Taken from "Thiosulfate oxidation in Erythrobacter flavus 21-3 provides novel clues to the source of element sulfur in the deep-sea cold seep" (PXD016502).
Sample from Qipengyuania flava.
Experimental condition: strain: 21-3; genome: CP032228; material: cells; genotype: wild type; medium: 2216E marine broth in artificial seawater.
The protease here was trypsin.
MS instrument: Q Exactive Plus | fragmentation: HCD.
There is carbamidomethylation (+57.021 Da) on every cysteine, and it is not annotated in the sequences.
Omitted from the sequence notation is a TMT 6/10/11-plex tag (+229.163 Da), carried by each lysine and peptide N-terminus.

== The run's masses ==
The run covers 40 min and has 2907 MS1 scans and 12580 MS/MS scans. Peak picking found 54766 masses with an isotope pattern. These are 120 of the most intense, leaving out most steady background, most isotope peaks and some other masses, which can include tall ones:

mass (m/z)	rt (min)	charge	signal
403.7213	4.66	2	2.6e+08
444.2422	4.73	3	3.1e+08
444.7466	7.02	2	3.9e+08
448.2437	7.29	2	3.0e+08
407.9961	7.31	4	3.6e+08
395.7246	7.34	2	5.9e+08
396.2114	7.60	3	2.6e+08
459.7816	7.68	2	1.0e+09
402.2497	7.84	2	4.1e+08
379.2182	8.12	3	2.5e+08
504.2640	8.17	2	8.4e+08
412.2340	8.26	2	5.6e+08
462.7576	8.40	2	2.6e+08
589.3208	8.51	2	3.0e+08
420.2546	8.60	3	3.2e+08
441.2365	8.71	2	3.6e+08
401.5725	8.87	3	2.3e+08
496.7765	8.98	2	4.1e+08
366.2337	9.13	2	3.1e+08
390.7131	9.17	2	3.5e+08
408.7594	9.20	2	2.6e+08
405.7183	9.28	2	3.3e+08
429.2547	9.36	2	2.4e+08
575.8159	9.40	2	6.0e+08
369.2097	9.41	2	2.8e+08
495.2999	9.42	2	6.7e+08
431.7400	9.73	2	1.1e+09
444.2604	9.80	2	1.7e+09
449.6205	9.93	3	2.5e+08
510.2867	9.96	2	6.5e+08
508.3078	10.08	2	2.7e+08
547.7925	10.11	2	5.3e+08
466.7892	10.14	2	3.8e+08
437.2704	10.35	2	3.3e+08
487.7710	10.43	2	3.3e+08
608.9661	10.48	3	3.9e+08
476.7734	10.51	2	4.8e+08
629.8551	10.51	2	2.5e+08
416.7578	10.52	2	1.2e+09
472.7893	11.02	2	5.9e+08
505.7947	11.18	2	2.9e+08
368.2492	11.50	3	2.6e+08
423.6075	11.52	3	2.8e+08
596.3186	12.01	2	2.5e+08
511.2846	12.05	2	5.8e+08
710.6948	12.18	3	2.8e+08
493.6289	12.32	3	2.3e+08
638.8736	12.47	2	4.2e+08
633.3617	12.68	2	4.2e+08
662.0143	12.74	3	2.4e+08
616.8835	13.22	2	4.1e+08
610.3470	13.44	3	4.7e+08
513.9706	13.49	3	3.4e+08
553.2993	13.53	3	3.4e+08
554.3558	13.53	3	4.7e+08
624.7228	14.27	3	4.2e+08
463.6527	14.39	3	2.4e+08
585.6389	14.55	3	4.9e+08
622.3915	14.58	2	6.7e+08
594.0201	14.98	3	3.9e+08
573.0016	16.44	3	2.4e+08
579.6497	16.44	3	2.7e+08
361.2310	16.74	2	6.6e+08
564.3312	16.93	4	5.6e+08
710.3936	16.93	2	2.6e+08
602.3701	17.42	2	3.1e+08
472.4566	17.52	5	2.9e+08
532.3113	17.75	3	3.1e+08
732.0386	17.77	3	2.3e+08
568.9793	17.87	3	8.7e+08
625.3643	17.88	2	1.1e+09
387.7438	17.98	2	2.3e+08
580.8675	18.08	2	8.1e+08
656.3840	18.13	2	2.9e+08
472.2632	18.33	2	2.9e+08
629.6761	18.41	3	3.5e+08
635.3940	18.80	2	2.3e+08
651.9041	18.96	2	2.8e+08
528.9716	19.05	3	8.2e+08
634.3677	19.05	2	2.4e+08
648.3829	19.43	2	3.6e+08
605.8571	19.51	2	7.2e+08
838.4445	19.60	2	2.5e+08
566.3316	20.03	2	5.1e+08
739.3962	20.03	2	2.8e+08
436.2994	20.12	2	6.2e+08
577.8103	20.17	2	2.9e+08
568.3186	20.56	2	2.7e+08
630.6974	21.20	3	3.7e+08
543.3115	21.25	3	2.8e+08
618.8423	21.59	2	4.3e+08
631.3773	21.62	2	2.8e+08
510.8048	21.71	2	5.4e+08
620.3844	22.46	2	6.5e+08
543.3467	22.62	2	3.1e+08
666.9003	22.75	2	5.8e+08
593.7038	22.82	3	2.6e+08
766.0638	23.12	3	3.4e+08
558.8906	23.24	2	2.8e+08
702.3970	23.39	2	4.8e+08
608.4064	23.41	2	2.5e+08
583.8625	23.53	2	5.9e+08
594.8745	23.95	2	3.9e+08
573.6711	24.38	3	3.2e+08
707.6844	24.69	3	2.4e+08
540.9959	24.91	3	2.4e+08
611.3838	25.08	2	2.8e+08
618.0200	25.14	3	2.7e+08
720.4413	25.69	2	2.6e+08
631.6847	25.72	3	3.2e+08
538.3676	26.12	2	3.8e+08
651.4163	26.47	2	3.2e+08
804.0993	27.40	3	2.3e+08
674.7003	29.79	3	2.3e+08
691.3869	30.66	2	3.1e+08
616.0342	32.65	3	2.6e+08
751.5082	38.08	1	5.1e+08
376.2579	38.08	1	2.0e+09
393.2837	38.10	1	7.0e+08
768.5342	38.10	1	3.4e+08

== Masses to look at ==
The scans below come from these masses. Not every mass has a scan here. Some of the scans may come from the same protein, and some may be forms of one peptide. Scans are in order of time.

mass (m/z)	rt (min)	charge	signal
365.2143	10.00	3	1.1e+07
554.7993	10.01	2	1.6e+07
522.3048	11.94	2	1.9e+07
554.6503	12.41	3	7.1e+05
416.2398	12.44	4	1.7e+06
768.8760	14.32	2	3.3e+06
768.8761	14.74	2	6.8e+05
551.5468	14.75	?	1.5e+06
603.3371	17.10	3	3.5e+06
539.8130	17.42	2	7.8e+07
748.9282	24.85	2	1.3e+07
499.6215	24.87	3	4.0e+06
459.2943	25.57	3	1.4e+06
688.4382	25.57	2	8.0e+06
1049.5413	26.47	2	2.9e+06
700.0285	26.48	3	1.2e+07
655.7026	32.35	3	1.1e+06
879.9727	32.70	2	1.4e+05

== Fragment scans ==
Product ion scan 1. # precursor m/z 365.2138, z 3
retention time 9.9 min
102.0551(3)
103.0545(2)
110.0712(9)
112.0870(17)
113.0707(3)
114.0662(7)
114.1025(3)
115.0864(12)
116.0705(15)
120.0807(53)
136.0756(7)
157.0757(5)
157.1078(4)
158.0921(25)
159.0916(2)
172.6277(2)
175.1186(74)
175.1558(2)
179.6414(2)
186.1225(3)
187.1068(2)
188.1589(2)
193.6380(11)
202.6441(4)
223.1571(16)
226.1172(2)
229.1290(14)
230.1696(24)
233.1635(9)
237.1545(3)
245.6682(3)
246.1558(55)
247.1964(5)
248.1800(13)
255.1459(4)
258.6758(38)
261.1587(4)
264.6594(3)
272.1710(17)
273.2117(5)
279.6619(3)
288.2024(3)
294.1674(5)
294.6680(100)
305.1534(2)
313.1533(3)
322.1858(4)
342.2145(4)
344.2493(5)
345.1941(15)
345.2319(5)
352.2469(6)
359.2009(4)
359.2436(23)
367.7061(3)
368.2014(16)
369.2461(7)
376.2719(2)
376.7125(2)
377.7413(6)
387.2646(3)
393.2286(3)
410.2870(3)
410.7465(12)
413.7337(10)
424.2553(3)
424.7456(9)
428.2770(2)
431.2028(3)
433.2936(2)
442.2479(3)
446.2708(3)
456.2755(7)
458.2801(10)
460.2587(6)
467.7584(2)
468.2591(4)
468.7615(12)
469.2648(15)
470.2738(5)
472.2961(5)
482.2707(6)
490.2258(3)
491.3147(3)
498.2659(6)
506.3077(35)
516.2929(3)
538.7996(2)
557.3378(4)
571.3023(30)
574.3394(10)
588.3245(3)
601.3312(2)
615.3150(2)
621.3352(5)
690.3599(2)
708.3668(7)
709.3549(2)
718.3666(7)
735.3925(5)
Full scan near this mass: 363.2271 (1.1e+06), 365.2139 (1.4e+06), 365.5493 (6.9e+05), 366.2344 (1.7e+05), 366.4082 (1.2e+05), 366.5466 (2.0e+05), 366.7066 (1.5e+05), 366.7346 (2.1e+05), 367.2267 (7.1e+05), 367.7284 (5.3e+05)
Peak assignments: 175.1186 (y1), 246.1558 (y2), 359.2436 (y3), 506.3077 (y4), 621.3352 (y5), 708.3668 (y6), 193.6380 (b1++), 237.1545 (b2++), 588.3245 (b3), 294.6680 (b3++), 735.3925 (b4), 368.2014 (b4++), 424.7456 (b5++), 460.2587 (b6++), 157.1078 (y1-H2O), 158.0921 (y1-NH3), 229.1290 (y2-NH3), 342.2145 (y3-NH3), 690.3599 (y6-H2O), 456.2755 (b2-NH3), 571.3023 (b3-NH3), 718.3666 (b4-NH3), 359.2009 (b4-H2O++), 233.1635 (int(FI-CO)), 261.1587 (int(FI)), 112.0870 (immonium R-NH3), 120.0807 (immonium F), 230.1696 (tag ion)
Top candidate: RSDFIAR
P(correct): 99%
Source protein: DUF4852 domain-containing protein (D0Y83_04695, A0A5P6N9N3, Qipengyuania flava)

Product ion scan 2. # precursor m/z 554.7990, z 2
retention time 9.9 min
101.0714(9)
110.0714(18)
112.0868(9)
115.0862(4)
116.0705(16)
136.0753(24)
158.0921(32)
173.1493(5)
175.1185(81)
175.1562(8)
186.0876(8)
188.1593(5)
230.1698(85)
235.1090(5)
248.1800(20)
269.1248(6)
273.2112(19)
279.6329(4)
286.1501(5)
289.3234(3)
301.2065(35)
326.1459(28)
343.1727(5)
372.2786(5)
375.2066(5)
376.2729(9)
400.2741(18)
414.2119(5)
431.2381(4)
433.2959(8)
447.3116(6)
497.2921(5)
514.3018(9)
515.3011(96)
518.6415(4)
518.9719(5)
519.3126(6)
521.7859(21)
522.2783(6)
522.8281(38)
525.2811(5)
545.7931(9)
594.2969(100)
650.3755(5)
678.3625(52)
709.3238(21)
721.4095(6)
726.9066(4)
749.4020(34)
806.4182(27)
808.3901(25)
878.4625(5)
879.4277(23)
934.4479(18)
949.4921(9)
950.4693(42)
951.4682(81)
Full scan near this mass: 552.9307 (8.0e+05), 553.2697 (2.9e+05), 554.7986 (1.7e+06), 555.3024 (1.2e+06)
Peak assignments: 175.1185 (y1), 431.2381 (y4), 594.2969 (y5), 709.3238 (y6), 808.3901 (y7), 301.2065 (b1), 400.2741 (b2), 515.3011 (b3), 678.3625 (b4), 749.4020 (b5), 806.4182 (b6), 158.0921 (y1-NH3), 286.1501 (y2-NH3), 343.1727 (y3-NH3), 414.2119 (y4-NH3), 497.2921 (b3-H2O), 273.2112 (a1), 372.2786 (a2), 721.4095 (a5), 545.7931 (p-H2O++), 186.0876 (int(GQ)), 235.1090 (int(YA)), 101.0714 (immonium Q), 112.0868 (immonium R-NH3), 136.0753 (immonium Y), 230.1698 (tag ion)
Top candidate: AVDYAGQR
P(correct): 99%
Source protein: Acyl-CoA dehydrogenase (D0Y83_00730, A0A5P6N7R4, Qipengyuania flava)

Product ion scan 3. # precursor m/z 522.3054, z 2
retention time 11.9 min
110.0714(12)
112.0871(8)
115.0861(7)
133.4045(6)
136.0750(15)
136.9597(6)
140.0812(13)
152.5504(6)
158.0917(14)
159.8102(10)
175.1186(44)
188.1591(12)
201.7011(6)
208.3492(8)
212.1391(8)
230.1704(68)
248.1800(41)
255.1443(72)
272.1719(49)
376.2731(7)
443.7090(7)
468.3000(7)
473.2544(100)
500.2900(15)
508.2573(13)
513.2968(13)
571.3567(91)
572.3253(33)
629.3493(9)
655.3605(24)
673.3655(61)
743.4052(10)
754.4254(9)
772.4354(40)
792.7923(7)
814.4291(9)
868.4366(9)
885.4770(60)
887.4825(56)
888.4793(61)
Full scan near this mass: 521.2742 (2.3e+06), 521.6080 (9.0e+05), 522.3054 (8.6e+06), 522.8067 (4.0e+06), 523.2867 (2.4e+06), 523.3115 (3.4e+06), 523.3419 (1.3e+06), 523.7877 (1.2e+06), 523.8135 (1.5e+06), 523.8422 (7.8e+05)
Peak assignments: 175.1186 (y1), 272.1719 (y2), 571.3567 (y5), 743.4052 (y7), 473.2544 (b3), 572.3253 (b4), 673.3655 (b5), 772.4354 (b6), 158.0917 (y1-NH3), 255.1443 (y2-NH3), 655.3605 (b5-H2O), 754.4254 (b6-H2O), 513.2968 (p-H2O++), 112.0871 (immonium R-NH3), 230.1704 (tag ion)
Top candidate: AGDVTVPR
P(correct): 99%
Source protein: Ribosome maturation factor RimP (rimP, A0A5P6NE27, Qipengyuania flava)

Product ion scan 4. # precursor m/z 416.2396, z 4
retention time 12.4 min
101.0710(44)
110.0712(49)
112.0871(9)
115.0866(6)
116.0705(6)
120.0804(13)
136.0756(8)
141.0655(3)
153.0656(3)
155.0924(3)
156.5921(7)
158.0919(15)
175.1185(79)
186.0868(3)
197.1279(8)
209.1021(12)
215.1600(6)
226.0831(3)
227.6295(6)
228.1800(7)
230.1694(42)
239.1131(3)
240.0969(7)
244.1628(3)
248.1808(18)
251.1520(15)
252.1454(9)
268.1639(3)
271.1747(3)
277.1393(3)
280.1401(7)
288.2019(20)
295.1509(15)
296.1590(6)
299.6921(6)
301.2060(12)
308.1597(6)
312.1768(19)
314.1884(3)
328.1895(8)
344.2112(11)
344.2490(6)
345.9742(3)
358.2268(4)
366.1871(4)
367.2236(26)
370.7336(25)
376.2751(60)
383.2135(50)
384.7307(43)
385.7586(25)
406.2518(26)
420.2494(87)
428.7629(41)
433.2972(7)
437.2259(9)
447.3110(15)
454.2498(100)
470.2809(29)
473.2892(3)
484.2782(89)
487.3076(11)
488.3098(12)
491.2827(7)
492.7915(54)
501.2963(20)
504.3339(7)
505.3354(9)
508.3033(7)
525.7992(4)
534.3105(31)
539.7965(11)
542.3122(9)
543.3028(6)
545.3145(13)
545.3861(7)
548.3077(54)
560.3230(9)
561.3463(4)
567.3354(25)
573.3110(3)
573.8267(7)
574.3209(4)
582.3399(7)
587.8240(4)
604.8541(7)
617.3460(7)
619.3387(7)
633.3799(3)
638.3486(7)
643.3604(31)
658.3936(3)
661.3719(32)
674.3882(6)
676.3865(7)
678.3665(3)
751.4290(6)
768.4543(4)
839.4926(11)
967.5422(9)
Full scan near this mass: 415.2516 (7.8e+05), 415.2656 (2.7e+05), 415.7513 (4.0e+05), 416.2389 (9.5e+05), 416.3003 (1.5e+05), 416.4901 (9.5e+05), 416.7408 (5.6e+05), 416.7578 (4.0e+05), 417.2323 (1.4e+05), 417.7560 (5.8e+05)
Peak assignments: 175.1185 (y1), 312.1768 (y2), 156.5921 (y2++), 383.2135 (y3), 454.2498 (y4), 227.6295 (y4++), 567.3354 (y5), 501.2963 (b2), 251.1520 (b2++), 328.1895 (b4++), 768.4543 (b5), 384.7307 (b5++), 839.4926 (b6), 420.2494 (b6++), 967.5422 (b7), 484.2782 (b7++), 548.3077 (b8++), 604.8541 (b9++), 158.0919 (y1-NH3), 295.1509 (y2-NH3), 366.1871 (y3-NH3), 437.2259 (y4-NH3), 678.3665 (y6-NH3), 638.3486 (b4-NH3), 751.4290 (b5-NH3), 539.7965 (b8-NH3++), 209.1021 (int(AH)), 268.1639 (int(PGL)), 280.1401 (int(AAH)), 101.0710 (immonium Q), 110.0712 (immonium H), 112.0871 (immonium R-NH3), 230.1694 (tag ion)
Top candidate: RDPGLAQQLAAHR
P(correct): 99%
Source protein: Anti-sigma factor (D0Y83_08355, A0A5P6NB81, Qipengyuania flava)

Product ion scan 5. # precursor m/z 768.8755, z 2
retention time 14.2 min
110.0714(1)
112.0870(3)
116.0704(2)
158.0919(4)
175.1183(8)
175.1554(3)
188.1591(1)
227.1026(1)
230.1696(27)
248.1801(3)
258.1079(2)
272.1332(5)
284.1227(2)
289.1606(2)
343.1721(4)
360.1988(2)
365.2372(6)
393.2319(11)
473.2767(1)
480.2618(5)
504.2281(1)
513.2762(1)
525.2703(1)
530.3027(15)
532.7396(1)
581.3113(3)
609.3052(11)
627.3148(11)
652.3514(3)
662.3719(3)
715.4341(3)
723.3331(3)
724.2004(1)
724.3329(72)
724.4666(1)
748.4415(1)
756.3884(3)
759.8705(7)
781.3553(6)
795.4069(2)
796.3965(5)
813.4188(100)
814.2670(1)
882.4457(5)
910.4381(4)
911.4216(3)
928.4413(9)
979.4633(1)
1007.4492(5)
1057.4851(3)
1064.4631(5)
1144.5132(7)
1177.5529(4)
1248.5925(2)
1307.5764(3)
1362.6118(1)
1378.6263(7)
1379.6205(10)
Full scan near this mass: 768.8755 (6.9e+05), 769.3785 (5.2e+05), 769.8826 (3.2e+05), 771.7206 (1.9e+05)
Peak assignments: 175.1183 (y1), 289.1606 (y3), 360.1988 (y4), 473.2767 (y5), 530.3027 (y6), 756.3884 (y8), 813.4188 (y9), 928.4413 (y10), 1057.4851 (y11), 1144.5132 (y12), 393.2319 (b1), 480.2618 (b2), 609.3052 (b3), 724.3329 (b4), 781.3553 (b5), 1007.4492 (b7), 1064.4631 (b8), 1177.5529 (b9), 1248.5925 (b10), 158.0919 (y1-NH3), 272.1332 (y3-NH3), 343.1721 (y4-NH3), 513.2762 (y6-NH3), 795.4069 (y9-H2O), 796.3965 (y9-NH3), 910.4381 (y10-H2O), 911.4216 (y10-NH3), 365.2372 (a1), 581.3113 (a3), 759.8705 (p-H2O++), 227.1026 (int(PE)), 284.1227 (int(GPE)), 112.0870 (immonium R-NH3), 230.1696 (tag ion)
Top candidate: YSEN(+0.98)GPEGLAGGR
P(correct): 99%
Source protein: FMN dependent NADH:quinone oxidoreductase (acpD, A0A3T1CK82, Qipengyuania flava)

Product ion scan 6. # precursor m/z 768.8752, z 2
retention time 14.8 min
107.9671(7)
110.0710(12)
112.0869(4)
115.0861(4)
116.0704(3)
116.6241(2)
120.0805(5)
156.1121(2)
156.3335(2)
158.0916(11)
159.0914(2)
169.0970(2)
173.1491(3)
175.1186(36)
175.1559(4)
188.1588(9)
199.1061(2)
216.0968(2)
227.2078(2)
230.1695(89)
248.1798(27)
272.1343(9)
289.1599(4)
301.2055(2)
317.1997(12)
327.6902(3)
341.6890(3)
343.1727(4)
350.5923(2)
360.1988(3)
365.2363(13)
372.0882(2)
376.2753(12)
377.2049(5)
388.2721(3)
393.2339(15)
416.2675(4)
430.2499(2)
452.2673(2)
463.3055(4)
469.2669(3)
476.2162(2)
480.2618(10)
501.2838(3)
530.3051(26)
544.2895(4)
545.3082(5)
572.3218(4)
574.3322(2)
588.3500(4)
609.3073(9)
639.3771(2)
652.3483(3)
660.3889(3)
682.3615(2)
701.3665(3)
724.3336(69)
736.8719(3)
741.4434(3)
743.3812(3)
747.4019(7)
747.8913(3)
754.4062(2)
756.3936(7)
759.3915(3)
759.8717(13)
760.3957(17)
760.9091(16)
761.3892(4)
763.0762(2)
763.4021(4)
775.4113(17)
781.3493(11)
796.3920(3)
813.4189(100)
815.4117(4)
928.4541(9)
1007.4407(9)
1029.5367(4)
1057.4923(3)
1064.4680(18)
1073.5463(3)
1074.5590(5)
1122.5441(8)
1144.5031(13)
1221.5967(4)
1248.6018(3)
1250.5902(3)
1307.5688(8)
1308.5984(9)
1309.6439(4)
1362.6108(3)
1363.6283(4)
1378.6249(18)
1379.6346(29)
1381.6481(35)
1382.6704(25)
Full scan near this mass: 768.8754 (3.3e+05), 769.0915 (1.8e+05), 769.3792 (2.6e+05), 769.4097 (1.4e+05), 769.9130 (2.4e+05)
Same precursor as scan 5. The peaks in common include that scan's y3, y4, y6, y8, y9, y10, y11 and y12.
Peak assignments: 175.1186 (y1), 289.1599 (y3), 360.1988 (y4), 530.3051 (y6), 756.3936 (y8), 813.4189 (y9), 928.4541 (y10), 1057.4923 (y11), 1144.5031 (y12), 393.2339 (b1), 480.2618 (b2), 609.3073 (b3), 724.3336 (b4), 781.3493 (b5), 1007.4407 (b7), 1064.4680 (b8), 1248.6018 (b10), 1362.6108 (b12), 158.0916 (y1-NH3), 272.1343 (y3-NH3), 343.1727 (y4-NH3), 796.3920 (y9-NH3), 365.2363 (a1), 452.2673 (a2), 759.8717 (p-H2O++), 112.0869 (immonium R-NH3), 230.1695 (tag ion)
Top candidate: YSEN(+0.98)GPEGLAGGR
P(correct): 99%
Source protein: FMN dependent NADH:quinone oxidoreductase (acpD, A0A3T1CK82, Qipengyuania flava)

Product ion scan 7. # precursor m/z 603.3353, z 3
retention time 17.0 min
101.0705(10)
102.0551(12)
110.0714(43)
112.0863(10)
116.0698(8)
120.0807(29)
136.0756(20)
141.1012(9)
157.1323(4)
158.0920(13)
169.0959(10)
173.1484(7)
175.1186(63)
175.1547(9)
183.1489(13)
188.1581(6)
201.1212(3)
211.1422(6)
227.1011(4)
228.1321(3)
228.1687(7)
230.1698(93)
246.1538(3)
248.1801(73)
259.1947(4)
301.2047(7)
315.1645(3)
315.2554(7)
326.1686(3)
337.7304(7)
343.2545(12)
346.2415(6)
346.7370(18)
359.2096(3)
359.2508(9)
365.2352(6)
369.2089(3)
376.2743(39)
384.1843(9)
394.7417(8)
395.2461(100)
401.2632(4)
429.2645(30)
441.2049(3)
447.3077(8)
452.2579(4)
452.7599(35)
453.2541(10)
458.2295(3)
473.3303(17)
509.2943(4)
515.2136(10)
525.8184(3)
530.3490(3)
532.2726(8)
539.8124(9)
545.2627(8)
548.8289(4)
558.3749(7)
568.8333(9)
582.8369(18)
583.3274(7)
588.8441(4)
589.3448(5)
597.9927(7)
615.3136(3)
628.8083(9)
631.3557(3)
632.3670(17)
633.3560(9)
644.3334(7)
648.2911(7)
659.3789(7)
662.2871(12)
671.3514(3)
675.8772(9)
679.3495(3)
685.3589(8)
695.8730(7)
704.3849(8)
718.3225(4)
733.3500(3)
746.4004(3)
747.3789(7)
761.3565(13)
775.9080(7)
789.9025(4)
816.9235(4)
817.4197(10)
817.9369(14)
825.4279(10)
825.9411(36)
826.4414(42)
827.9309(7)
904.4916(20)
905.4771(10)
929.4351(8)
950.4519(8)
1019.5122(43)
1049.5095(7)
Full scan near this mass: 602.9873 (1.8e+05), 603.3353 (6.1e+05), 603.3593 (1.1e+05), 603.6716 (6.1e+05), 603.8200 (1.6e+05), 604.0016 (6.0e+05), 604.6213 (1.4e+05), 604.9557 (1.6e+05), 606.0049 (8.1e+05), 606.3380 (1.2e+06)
Peak assignments: 175.1186 (y1), 458.2295 (y4), 545.2627 (y5), 644.3334 (y6), 904.4916 (y8), 1019.5122 (y9), 746.4004 (y11++), 337.7304 (b2++), 395.2461 (b3++), 452.7599 (b4++), 509.2943 (b5++), 582.8369 (b6++), 632.3670 (b7++), 675.8772 (b8++), 704.3849 (b9++), 158.0920 (y1-NH3), 384.1843 (y3-NH3), 441.2049 (y4-NH3), 695.8730 (b9-NH3++), 102.0551 (immonium E), 112.0863 (immonium R-NH3), 120.0807 (immonium F), 230.1698 (tag ion)
Top candidate: SKN(+0.98)DLFVSGPER
P(correct): 99%
Source protein: DUF4852 domain-containing protein (D0Y83_04695, A0A5P6N9N3, Qipengyuania flava)

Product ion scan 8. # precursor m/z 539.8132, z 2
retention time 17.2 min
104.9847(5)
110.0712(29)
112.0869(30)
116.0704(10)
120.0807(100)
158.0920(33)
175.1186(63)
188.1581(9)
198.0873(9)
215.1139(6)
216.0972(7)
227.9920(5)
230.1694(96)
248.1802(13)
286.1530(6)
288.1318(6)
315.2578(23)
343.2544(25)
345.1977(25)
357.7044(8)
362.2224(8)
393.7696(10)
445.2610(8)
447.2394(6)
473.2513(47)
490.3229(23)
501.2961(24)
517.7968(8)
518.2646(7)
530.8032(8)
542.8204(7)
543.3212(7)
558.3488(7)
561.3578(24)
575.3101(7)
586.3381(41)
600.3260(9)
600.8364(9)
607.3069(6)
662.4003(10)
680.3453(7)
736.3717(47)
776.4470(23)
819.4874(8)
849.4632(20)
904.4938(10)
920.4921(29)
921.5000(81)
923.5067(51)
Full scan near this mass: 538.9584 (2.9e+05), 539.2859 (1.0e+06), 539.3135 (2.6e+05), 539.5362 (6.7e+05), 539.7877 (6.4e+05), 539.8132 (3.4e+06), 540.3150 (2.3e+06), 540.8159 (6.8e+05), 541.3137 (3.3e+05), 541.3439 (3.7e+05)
Peak assignments: 175.1186 (y1), 518.2646 (y5), 736.3717 (y7), 343.2544 (b1), 490.3229 (b2), 561.3578 (b3), 662.4003 (b4), 776.4470 (b5), 904.4938 (b7), 158.0920 (y1-NH3), 215.1139 (y2-NH3), 286.1530 (y3-NH3), 315.2578 (a1), 530.8032 (p-H2O++), 112.0869 (immonium R-NH3), 120.0807 (immonium F), 230.1694 (tag ion)
Top candidate: LFATNAGR
P(correct): 99%
Source protein: Uncharacterized protein (D0Y83_12485, A0A5P6ND76, Qipengyuania flava)

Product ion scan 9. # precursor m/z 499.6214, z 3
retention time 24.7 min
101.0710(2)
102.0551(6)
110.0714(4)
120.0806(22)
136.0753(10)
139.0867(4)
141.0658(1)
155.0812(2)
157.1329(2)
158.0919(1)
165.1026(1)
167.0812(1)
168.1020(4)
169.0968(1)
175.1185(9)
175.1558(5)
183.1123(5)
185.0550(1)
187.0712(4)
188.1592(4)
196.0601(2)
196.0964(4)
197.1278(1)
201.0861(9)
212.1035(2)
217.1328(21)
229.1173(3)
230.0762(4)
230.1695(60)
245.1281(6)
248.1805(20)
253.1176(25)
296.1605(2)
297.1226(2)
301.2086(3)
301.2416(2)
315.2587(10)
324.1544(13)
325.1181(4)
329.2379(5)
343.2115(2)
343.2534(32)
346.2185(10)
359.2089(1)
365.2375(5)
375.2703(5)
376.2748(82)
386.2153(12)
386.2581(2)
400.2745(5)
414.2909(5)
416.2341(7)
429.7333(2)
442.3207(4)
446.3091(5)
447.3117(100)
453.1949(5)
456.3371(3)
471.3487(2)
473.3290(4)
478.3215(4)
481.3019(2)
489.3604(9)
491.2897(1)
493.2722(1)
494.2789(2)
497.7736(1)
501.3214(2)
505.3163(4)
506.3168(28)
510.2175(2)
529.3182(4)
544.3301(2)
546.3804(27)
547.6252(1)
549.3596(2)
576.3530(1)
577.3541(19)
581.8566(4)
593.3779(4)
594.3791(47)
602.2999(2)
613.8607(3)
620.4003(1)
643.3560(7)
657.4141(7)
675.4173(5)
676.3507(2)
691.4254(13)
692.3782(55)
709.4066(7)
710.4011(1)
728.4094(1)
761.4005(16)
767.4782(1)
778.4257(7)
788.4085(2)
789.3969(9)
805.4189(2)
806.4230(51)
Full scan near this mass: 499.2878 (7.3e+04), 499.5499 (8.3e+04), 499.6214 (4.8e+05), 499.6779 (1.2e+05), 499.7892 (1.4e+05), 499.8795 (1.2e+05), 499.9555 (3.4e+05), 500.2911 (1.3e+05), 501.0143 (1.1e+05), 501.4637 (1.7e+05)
Peak assignments: 376.2748 (y1), 447.3117 (y2), 594.3791 (y3), 691.4254 (y4), 346.2185 (y4++), 343.2534 (b1), 506.3168 (b2), 577.3541 (b3), 692.3782 (b4), 806.4230 (b5), 788.4085 (b5-H2O), 789.3969 (b5-NH3), 315.2587 (a1), 478.3215 (a2), 549.3596 (a3), 778.4257 (a5), 187.0712 (int(AD)), 212.1035 (int(NP)), 217.1328 (int(PF-CO)), 230.0762 (int(DN)), 245.1281 (int(PF)), 120.0806 (immonium F), 136.0753 (immonium Y), 230.1695 (tag ion)
Top candidate: LYADNPFAK
P(correct): 99%
Source protein: DUF4852 domain-containing protein (D0Y83_04695, A0A5P6N9N3, Qipengyuania flava)

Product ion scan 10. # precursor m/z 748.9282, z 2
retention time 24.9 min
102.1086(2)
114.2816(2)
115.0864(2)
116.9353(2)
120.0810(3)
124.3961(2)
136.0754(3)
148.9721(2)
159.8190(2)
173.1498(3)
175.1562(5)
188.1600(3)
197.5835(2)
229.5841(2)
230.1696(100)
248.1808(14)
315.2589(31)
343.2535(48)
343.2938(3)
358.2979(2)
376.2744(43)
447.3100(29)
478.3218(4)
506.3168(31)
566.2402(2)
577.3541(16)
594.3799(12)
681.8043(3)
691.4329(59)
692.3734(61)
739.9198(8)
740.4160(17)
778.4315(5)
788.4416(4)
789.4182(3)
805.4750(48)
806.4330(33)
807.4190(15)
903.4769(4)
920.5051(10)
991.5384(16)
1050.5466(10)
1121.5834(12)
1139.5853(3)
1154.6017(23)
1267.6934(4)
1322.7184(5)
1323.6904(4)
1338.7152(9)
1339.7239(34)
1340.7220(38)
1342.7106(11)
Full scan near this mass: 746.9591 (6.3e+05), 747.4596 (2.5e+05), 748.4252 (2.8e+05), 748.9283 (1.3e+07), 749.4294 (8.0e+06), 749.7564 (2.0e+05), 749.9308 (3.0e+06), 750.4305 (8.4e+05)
Same neutral mass as scan 9, at another charge and at about the same time. The peaks in common include that scan's b1, b2, b3, b4, y1, y2, y3 and y4.
Peak assignments: 376.2744 (y1), 447.3100 (y2), 594.3799 (y3), 691.4329 (y4), 805.4750 (y5), 920.5051 (y6), 991.5384 (y7), 1154.6017 (y8), 343.2535 (b1), 506.3168 (b2), 577.3541 (b3), 692.3734 (b4), 903.4769 (b6), 1050.5466 (b7), 1121.5834 (b8), 788.4416 (y5-NH3), 315.2589 (a1), 478.3218 (a2), 739.9198 (p-H2O++), 740.4160 (p-NH3++), 120.0810 (immonium F), 136.0754 (immonium Y), 230.1696 (tag ion)
Top candidate: LYADNPFAK
P(correct): 99%
Source protein: DUF4852 domain-containing protein (D0Y83_04695, A0A5P6N9N3, Qipengyuania flava)

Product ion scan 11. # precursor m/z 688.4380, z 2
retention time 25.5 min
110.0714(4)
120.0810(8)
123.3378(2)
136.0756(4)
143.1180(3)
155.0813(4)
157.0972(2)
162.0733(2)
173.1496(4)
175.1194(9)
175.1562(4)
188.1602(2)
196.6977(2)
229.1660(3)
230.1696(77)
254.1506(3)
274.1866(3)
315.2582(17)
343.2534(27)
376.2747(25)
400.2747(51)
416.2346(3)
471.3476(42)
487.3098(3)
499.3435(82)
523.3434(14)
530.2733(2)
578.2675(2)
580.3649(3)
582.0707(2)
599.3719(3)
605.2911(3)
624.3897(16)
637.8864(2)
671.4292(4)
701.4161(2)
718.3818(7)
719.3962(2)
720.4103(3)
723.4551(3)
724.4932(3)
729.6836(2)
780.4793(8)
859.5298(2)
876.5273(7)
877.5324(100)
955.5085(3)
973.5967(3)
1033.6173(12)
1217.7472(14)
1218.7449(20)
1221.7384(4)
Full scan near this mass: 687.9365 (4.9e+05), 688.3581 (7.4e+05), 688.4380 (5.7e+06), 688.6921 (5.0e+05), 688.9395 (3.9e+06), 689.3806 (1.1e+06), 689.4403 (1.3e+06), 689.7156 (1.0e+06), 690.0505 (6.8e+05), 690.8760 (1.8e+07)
Peak assignments: 376.2747 (y1), 523.3434 (y2), 624.3897 (y3), 723.4551 (y4), 780.4793 (y5), 877.5324 (y6), 1033.6173 (y8), 343.2534 (b1), 400.2747 (b2), 499.3435 (b3), 859.5298 (y6-H2O), 315.2582 (a1), 471.3476 (a3), 155.0813 (int(PG)), 157.0972 (int(GV)), 254.1506 (int(GVP)), 120.0810 (immonium F), 230.1696 (tag ion)
Top candidate: LGVPGVTFK
P(correct): 99%
Source protein: FMN dependent NADH:quinone oxidoreductase (acpD, A0A3T1CK82, Qipengyuania flava)

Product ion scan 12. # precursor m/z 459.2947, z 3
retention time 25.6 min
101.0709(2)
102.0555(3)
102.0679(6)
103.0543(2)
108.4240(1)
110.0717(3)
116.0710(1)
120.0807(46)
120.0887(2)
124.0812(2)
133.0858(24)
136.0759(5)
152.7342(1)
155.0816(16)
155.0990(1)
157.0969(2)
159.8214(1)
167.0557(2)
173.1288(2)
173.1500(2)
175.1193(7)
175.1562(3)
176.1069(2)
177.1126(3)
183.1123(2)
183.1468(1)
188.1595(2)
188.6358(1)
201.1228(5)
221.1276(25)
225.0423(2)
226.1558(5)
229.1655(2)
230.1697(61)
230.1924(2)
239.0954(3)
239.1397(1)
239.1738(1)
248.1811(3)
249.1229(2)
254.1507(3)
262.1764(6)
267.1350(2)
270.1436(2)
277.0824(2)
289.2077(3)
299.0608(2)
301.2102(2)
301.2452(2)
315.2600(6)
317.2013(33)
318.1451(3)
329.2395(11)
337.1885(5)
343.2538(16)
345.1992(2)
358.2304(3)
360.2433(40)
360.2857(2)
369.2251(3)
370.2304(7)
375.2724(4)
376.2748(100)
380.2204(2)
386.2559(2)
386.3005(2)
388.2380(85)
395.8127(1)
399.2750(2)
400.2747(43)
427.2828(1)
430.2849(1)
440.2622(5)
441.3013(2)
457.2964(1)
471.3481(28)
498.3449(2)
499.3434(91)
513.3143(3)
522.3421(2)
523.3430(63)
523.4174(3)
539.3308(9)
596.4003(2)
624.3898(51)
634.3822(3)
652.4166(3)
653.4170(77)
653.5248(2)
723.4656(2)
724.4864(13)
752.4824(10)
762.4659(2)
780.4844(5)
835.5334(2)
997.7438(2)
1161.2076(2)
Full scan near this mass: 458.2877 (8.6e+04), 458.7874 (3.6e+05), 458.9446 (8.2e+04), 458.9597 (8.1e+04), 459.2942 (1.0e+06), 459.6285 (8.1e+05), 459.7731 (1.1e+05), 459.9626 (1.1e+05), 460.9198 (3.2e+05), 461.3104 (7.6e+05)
Same neutral mass as scan 11, at another charge and at about the same time. The peaks in common include that scan's b1, b2, b3, y1, y2, y3, y4 and y5.
Peak assignments: 376.2748 (y1), 523.3430 (y2), 262.1764 (y2++), 624.3898 (y3), 723.4656 (y4), 780.4844 (y5), 343.2538 (b1), 400.2747 (b2), 499.3434 (b3), 596.4003 (b4), 653.4170 (b5), 752.4824 (b6), 762.4659 (y5-H2O), 315.2600 (a1), 471.3481 (a3), 724.4864 (a6), 155.0816 (int(PG)), 157.0969 (int(GV)), 173.1288 (int(VT-CO)), 183.1123 (int(VT-H2O)), 201.1228 (int(VT)), 221.1276 (int(TF-CO)), 249.1229 (int(TF)), 254.1507 (int(GVP)), 120.0807 (immonium F), 230.1697 (tag ion)
Top candidate: LGVPGVTFK
P(correct): 99%
Source protein: FMN dependent NADH:quinone oxidoreductase (acpD, A0A3T1CK82, Qipengyuania flava)

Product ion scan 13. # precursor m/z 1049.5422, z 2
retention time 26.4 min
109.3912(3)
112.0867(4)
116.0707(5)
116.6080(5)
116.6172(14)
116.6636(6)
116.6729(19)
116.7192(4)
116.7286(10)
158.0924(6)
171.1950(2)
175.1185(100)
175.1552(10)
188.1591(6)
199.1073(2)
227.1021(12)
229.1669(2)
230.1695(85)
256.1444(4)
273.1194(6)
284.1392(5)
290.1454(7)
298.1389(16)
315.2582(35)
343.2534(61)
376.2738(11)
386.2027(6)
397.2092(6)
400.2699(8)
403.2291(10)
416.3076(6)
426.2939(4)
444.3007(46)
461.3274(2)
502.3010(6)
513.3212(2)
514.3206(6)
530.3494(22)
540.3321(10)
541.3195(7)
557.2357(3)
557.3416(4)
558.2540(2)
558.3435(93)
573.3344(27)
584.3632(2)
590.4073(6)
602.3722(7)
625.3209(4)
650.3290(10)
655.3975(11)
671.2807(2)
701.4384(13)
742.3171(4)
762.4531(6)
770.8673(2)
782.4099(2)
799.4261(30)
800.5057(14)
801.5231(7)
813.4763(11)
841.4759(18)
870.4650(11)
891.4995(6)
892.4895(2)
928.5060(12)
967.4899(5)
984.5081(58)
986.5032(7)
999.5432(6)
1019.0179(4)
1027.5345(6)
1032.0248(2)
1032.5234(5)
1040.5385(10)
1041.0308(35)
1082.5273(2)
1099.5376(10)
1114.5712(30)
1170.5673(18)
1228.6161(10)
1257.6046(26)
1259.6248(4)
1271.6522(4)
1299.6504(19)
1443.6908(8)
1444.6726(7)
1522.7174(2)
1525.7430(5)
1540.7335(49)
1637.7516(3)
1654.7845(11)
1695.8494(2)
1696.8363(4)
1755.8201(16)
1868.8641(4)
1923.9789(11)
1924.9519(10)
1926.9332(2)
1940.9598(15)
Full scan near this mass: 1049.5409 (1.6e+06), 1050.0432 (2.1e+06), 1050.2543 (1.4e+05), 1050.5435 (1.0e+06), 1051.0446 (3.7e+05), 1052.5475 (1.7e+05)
Peak assignments: 175.1185 (y1), 290.1454 (y2), 403.2291 (y3), 502.3010 (y4), 573.3344 (y5), 799.4261 (y7), 870.4650 (y8), 984.5081 (y9), 1099.5376 (y10), 1170.5673 (y11), 1257.6046 (y12), 1443.6908 (y13), 1540.7335 (y14), 770.8673 (y14++), 1654.7845 (y15), 1755.8201 (y16), 343.2534 (b1), 444.3007 (b2), 558.3435 (b3), 655.3975 (b4), 841.4759 (b5), 928.5060 (b6), 999.5432 (b7), 1114.5712 (b8), 1228.6161 (b9), 1299.6504 (b10), 1525.7430 (b12), 1695.8494 (b14), 158.0924 (y1-NH3), 273.1194 (y2-NH3), 386.2027 (y3-NH3), 782.4099 (y7-NH3), 967.4899 (y9-NH3), 1522.7174 (y14-H2O), 1637.7516 (y15-NH3), 426.2939 (b2-H2O), 540.3321 (b3-H2O), 541.3195 (b3-NH3), 315.2582 (a1), 416.3076 (a2), 530.3494 (a3), 813.4763 (a5), 1271.6522 (a10), 1040.5385 (p-H2O++), 1041.0308 (p-NH3++), 199.1073 (int(PE-CO)), 227.1021 (int(PE)), 256.1444 (int(PW-CO)), 284.1392 (int(PW)), 298.1389 (int(APE)), 397.2092 (int(PEAV)), 557.2357 (int(PWSAD)), 625.3209 (int(PEAVLD)), 671.2807 (int(PWSADN)), 112.0867 (immonium R-NH3), 230.1695 (tag ion)
Top candidate: LTNPWSADNAPEAVLDR
P(correct): 99%
Source protein: DUF4852 domain-containing protein (D0Y83_04695, A0A5P6N9N3, Qipengyuania flava)

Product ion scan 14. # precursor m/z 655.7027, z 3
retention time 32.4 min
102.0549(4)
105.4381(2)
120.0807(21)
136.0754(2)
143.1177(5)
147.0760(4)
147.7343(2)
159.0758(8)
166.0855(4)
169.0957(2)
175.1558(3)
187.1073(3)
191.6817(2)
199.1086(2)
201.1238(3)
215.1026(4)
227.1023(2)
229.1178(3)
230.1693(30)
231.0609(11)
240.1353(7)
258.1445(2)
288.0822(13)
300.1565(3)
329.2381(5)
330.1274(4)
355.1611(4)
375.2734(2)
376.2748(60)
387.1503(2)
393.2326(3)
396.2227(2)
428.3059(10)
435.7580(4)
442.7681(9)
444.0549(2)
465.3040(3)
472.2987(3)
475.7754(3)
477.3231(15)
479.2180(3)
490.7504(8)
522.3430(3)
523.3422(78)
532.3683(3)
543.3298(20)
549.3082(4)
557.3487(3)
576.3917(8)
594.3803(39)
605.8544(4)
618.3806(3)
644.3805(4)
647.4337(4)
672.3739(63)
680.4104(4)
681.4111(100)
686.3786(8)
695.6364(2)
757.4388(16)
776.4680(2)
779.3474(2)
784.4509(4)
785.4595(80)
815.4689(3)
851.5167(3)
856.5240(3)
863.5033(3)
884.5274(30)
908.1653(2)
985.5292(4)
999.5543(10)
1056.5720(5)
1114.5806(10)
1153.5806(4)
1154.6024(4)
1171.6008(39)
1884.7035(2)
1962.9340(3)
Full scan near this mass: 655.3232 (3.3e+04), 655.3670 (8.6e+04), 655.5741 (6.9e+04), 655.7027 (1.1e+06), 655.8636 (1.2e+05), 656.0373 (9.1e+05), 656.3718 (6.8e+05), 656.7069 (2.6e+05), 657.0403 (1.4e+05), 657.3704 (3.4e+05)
Peak assignments: 376.2748 (y1), 523.3422 (y2), 594.3803 (y3), 681.4111 (y4), 851.5167 (y6), 329.2381 (b1), 428.3059 (b2), 543.3298 (b3), 672.3739 (b4), 785.4595 (b5), 884.5274 (b6), 999.5543 (b7), 1114.5806 (b8), 1171.6008 (b9), 1153.5806 (b9-H2O), 644.3805 (a4), 159.0758 (int(SA)), 187.1073 (int(VD-CO)), 201.1238 (int(IS)), 215.1026 (int(VD)), 231.0609 (int(DD)), 240.1353 (int(GIS-H2O)), 258.1445 (int(GIS)), 288.0822 (int(DDG)), 330.1274 (int(VDD)), 387.1503 (int(VDDG)), 102.0549 (immonium E), 120.0807 (immonium F), 230.1693 (tag ion)
Top candidate: VVDELVDDGISAFK
P(correct): 99%
Source protein: Uncharacterized protein (D0Y83_00110, A0A5P6N7F4, Qipengyuania flava)

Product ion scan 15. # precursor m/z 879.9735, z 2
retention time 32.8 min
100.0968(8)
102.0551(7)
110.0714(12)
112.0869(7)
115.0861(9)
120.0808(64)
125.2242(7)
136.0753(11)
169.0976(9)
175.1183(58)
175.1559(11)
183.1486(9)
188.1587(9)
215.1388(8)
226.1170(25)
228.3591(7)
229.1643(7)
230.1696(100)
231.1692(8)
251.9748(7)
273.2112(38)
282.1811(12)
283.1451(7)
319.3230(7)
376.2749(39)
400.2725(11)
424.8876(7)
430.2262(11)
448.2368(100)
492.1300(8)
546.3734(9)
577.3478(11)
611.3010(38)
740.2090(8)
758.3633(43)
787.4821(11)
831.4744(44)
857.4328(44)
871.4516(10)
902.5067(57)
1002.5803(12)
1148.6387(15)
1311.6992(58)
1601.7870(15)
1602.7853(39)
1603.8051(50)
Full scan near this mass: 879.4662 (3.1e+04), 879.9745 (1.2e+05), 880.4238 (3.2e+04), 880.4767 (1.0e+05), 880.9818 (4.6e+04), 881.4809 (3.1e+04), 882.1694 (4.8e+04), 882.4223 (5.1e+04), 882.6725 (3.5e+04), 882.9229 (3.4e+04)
Peak assignments: 175.1183 (y1), 902.5067 (y8), 1148.6387 (y10), 1311.6992 (y11), 448.2368 (b1), 611.3010 (b2), 758.3633 (b3), 857.4328 (b4), 871.4516 (p-NH3++), 169.0976 (int(PA)), 282.1811 (int(PAL)), 102.0551 (immonium E), 112.0869 (immonium R-NH3), 120.0808 (immonium F), 136.0753 (immonium Y), 230.1696 (tag ion)
Top candidate: W(+31.99)YFVPALLGFER
P(correct): 40%
Source protein: Uncharacterized protein (D0Y83_12485, A0A5P6ND76, Qipengyuania flava), if the peptide is right

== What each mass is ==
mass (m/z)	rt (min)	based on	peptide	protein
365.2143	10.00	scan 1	RSDFIAR	DUF4852 domain-containing protein (A0A5P6N9N3)
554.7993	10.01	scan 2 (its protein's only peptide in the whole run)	AVDYAGQR	Acyl-CoA dehydrogenase (A0A5P6N7R4) (rests on one peptide)
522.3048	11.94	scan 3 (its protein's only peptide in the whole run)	AGDVTVPR	rimP (rests on one peptide)
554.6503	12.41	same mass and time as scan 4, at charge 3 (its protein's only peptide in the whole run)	RDPGLAQQLAAHR	Anti-sigma factor (A0A5P6NB81) (rests on one peptide)
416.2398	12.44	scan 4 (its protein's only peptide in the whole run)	RDPGLAQQLAAHR	Anti-sigma factor (A0A5P6NB81) (rests on one peptide)
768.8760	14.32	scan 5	YSEN(+0.98)GPEGLAGGR	acpD
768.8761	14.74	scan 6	YSEN(+0.98)GPEGLAGGR	acpD
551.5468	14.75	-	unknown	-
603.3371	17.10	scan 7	SKN(+0.98)DLFVSGPER	DUF4852 domain-containing protein (A0A5P6N9N3)
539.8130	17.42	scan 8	LFATNAGR	Uncharacterized protein (A0A5P6ND76)
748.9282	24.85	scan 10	LYADNPFAK	DUF4852 domain-containing protein (A0A5P6N9N3)
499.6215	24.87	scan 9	LYADNPFAK	DUF4852 domain-containing protein (A0A5P6N9N3)
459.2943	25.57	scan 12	LGVPGVTFK	acpD
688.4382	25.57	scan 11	LGVPGVTFK	acpD
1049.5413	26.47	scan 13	LTNPWSADNAPEAVLDR	DUF4852 domain-containing protein (A0A5P6N9N3)
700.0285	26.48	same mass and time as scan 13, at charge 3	LTNPWSADNAPEAVLDR	DUF4852 domain-containing protein (A0A5P6N9N3)
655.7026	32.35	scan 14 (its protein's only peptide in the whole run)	VVDELVDDGISAFK	Uncharacterized protein (A0A5P6N7F4) (rests on one peptide)
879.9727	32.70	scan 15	W(+31.99)YFVPALLGFER (only a guess)	Uncharacterized protein (A0A5P6ND76), if the peptide is right

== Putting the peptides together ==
- Scans 1, 7, 9, 10 and 13: 4 peptides of DUF4852 domain-containing protein (D0Y83_04695, A0A5P6N9N3, Qipengyuania flava). These scans cover residues 54-65, 264-272, 275-291 and 341-347 of its 376 residues.
- Scans 5, 6, 11 and 12: 2 peptides of FMN dependent NADH:quinone oxidoreductase (acpD, A0A3T1CK82, Qipengyuania flava). These scans cover residues 111-132 of its 198 residues.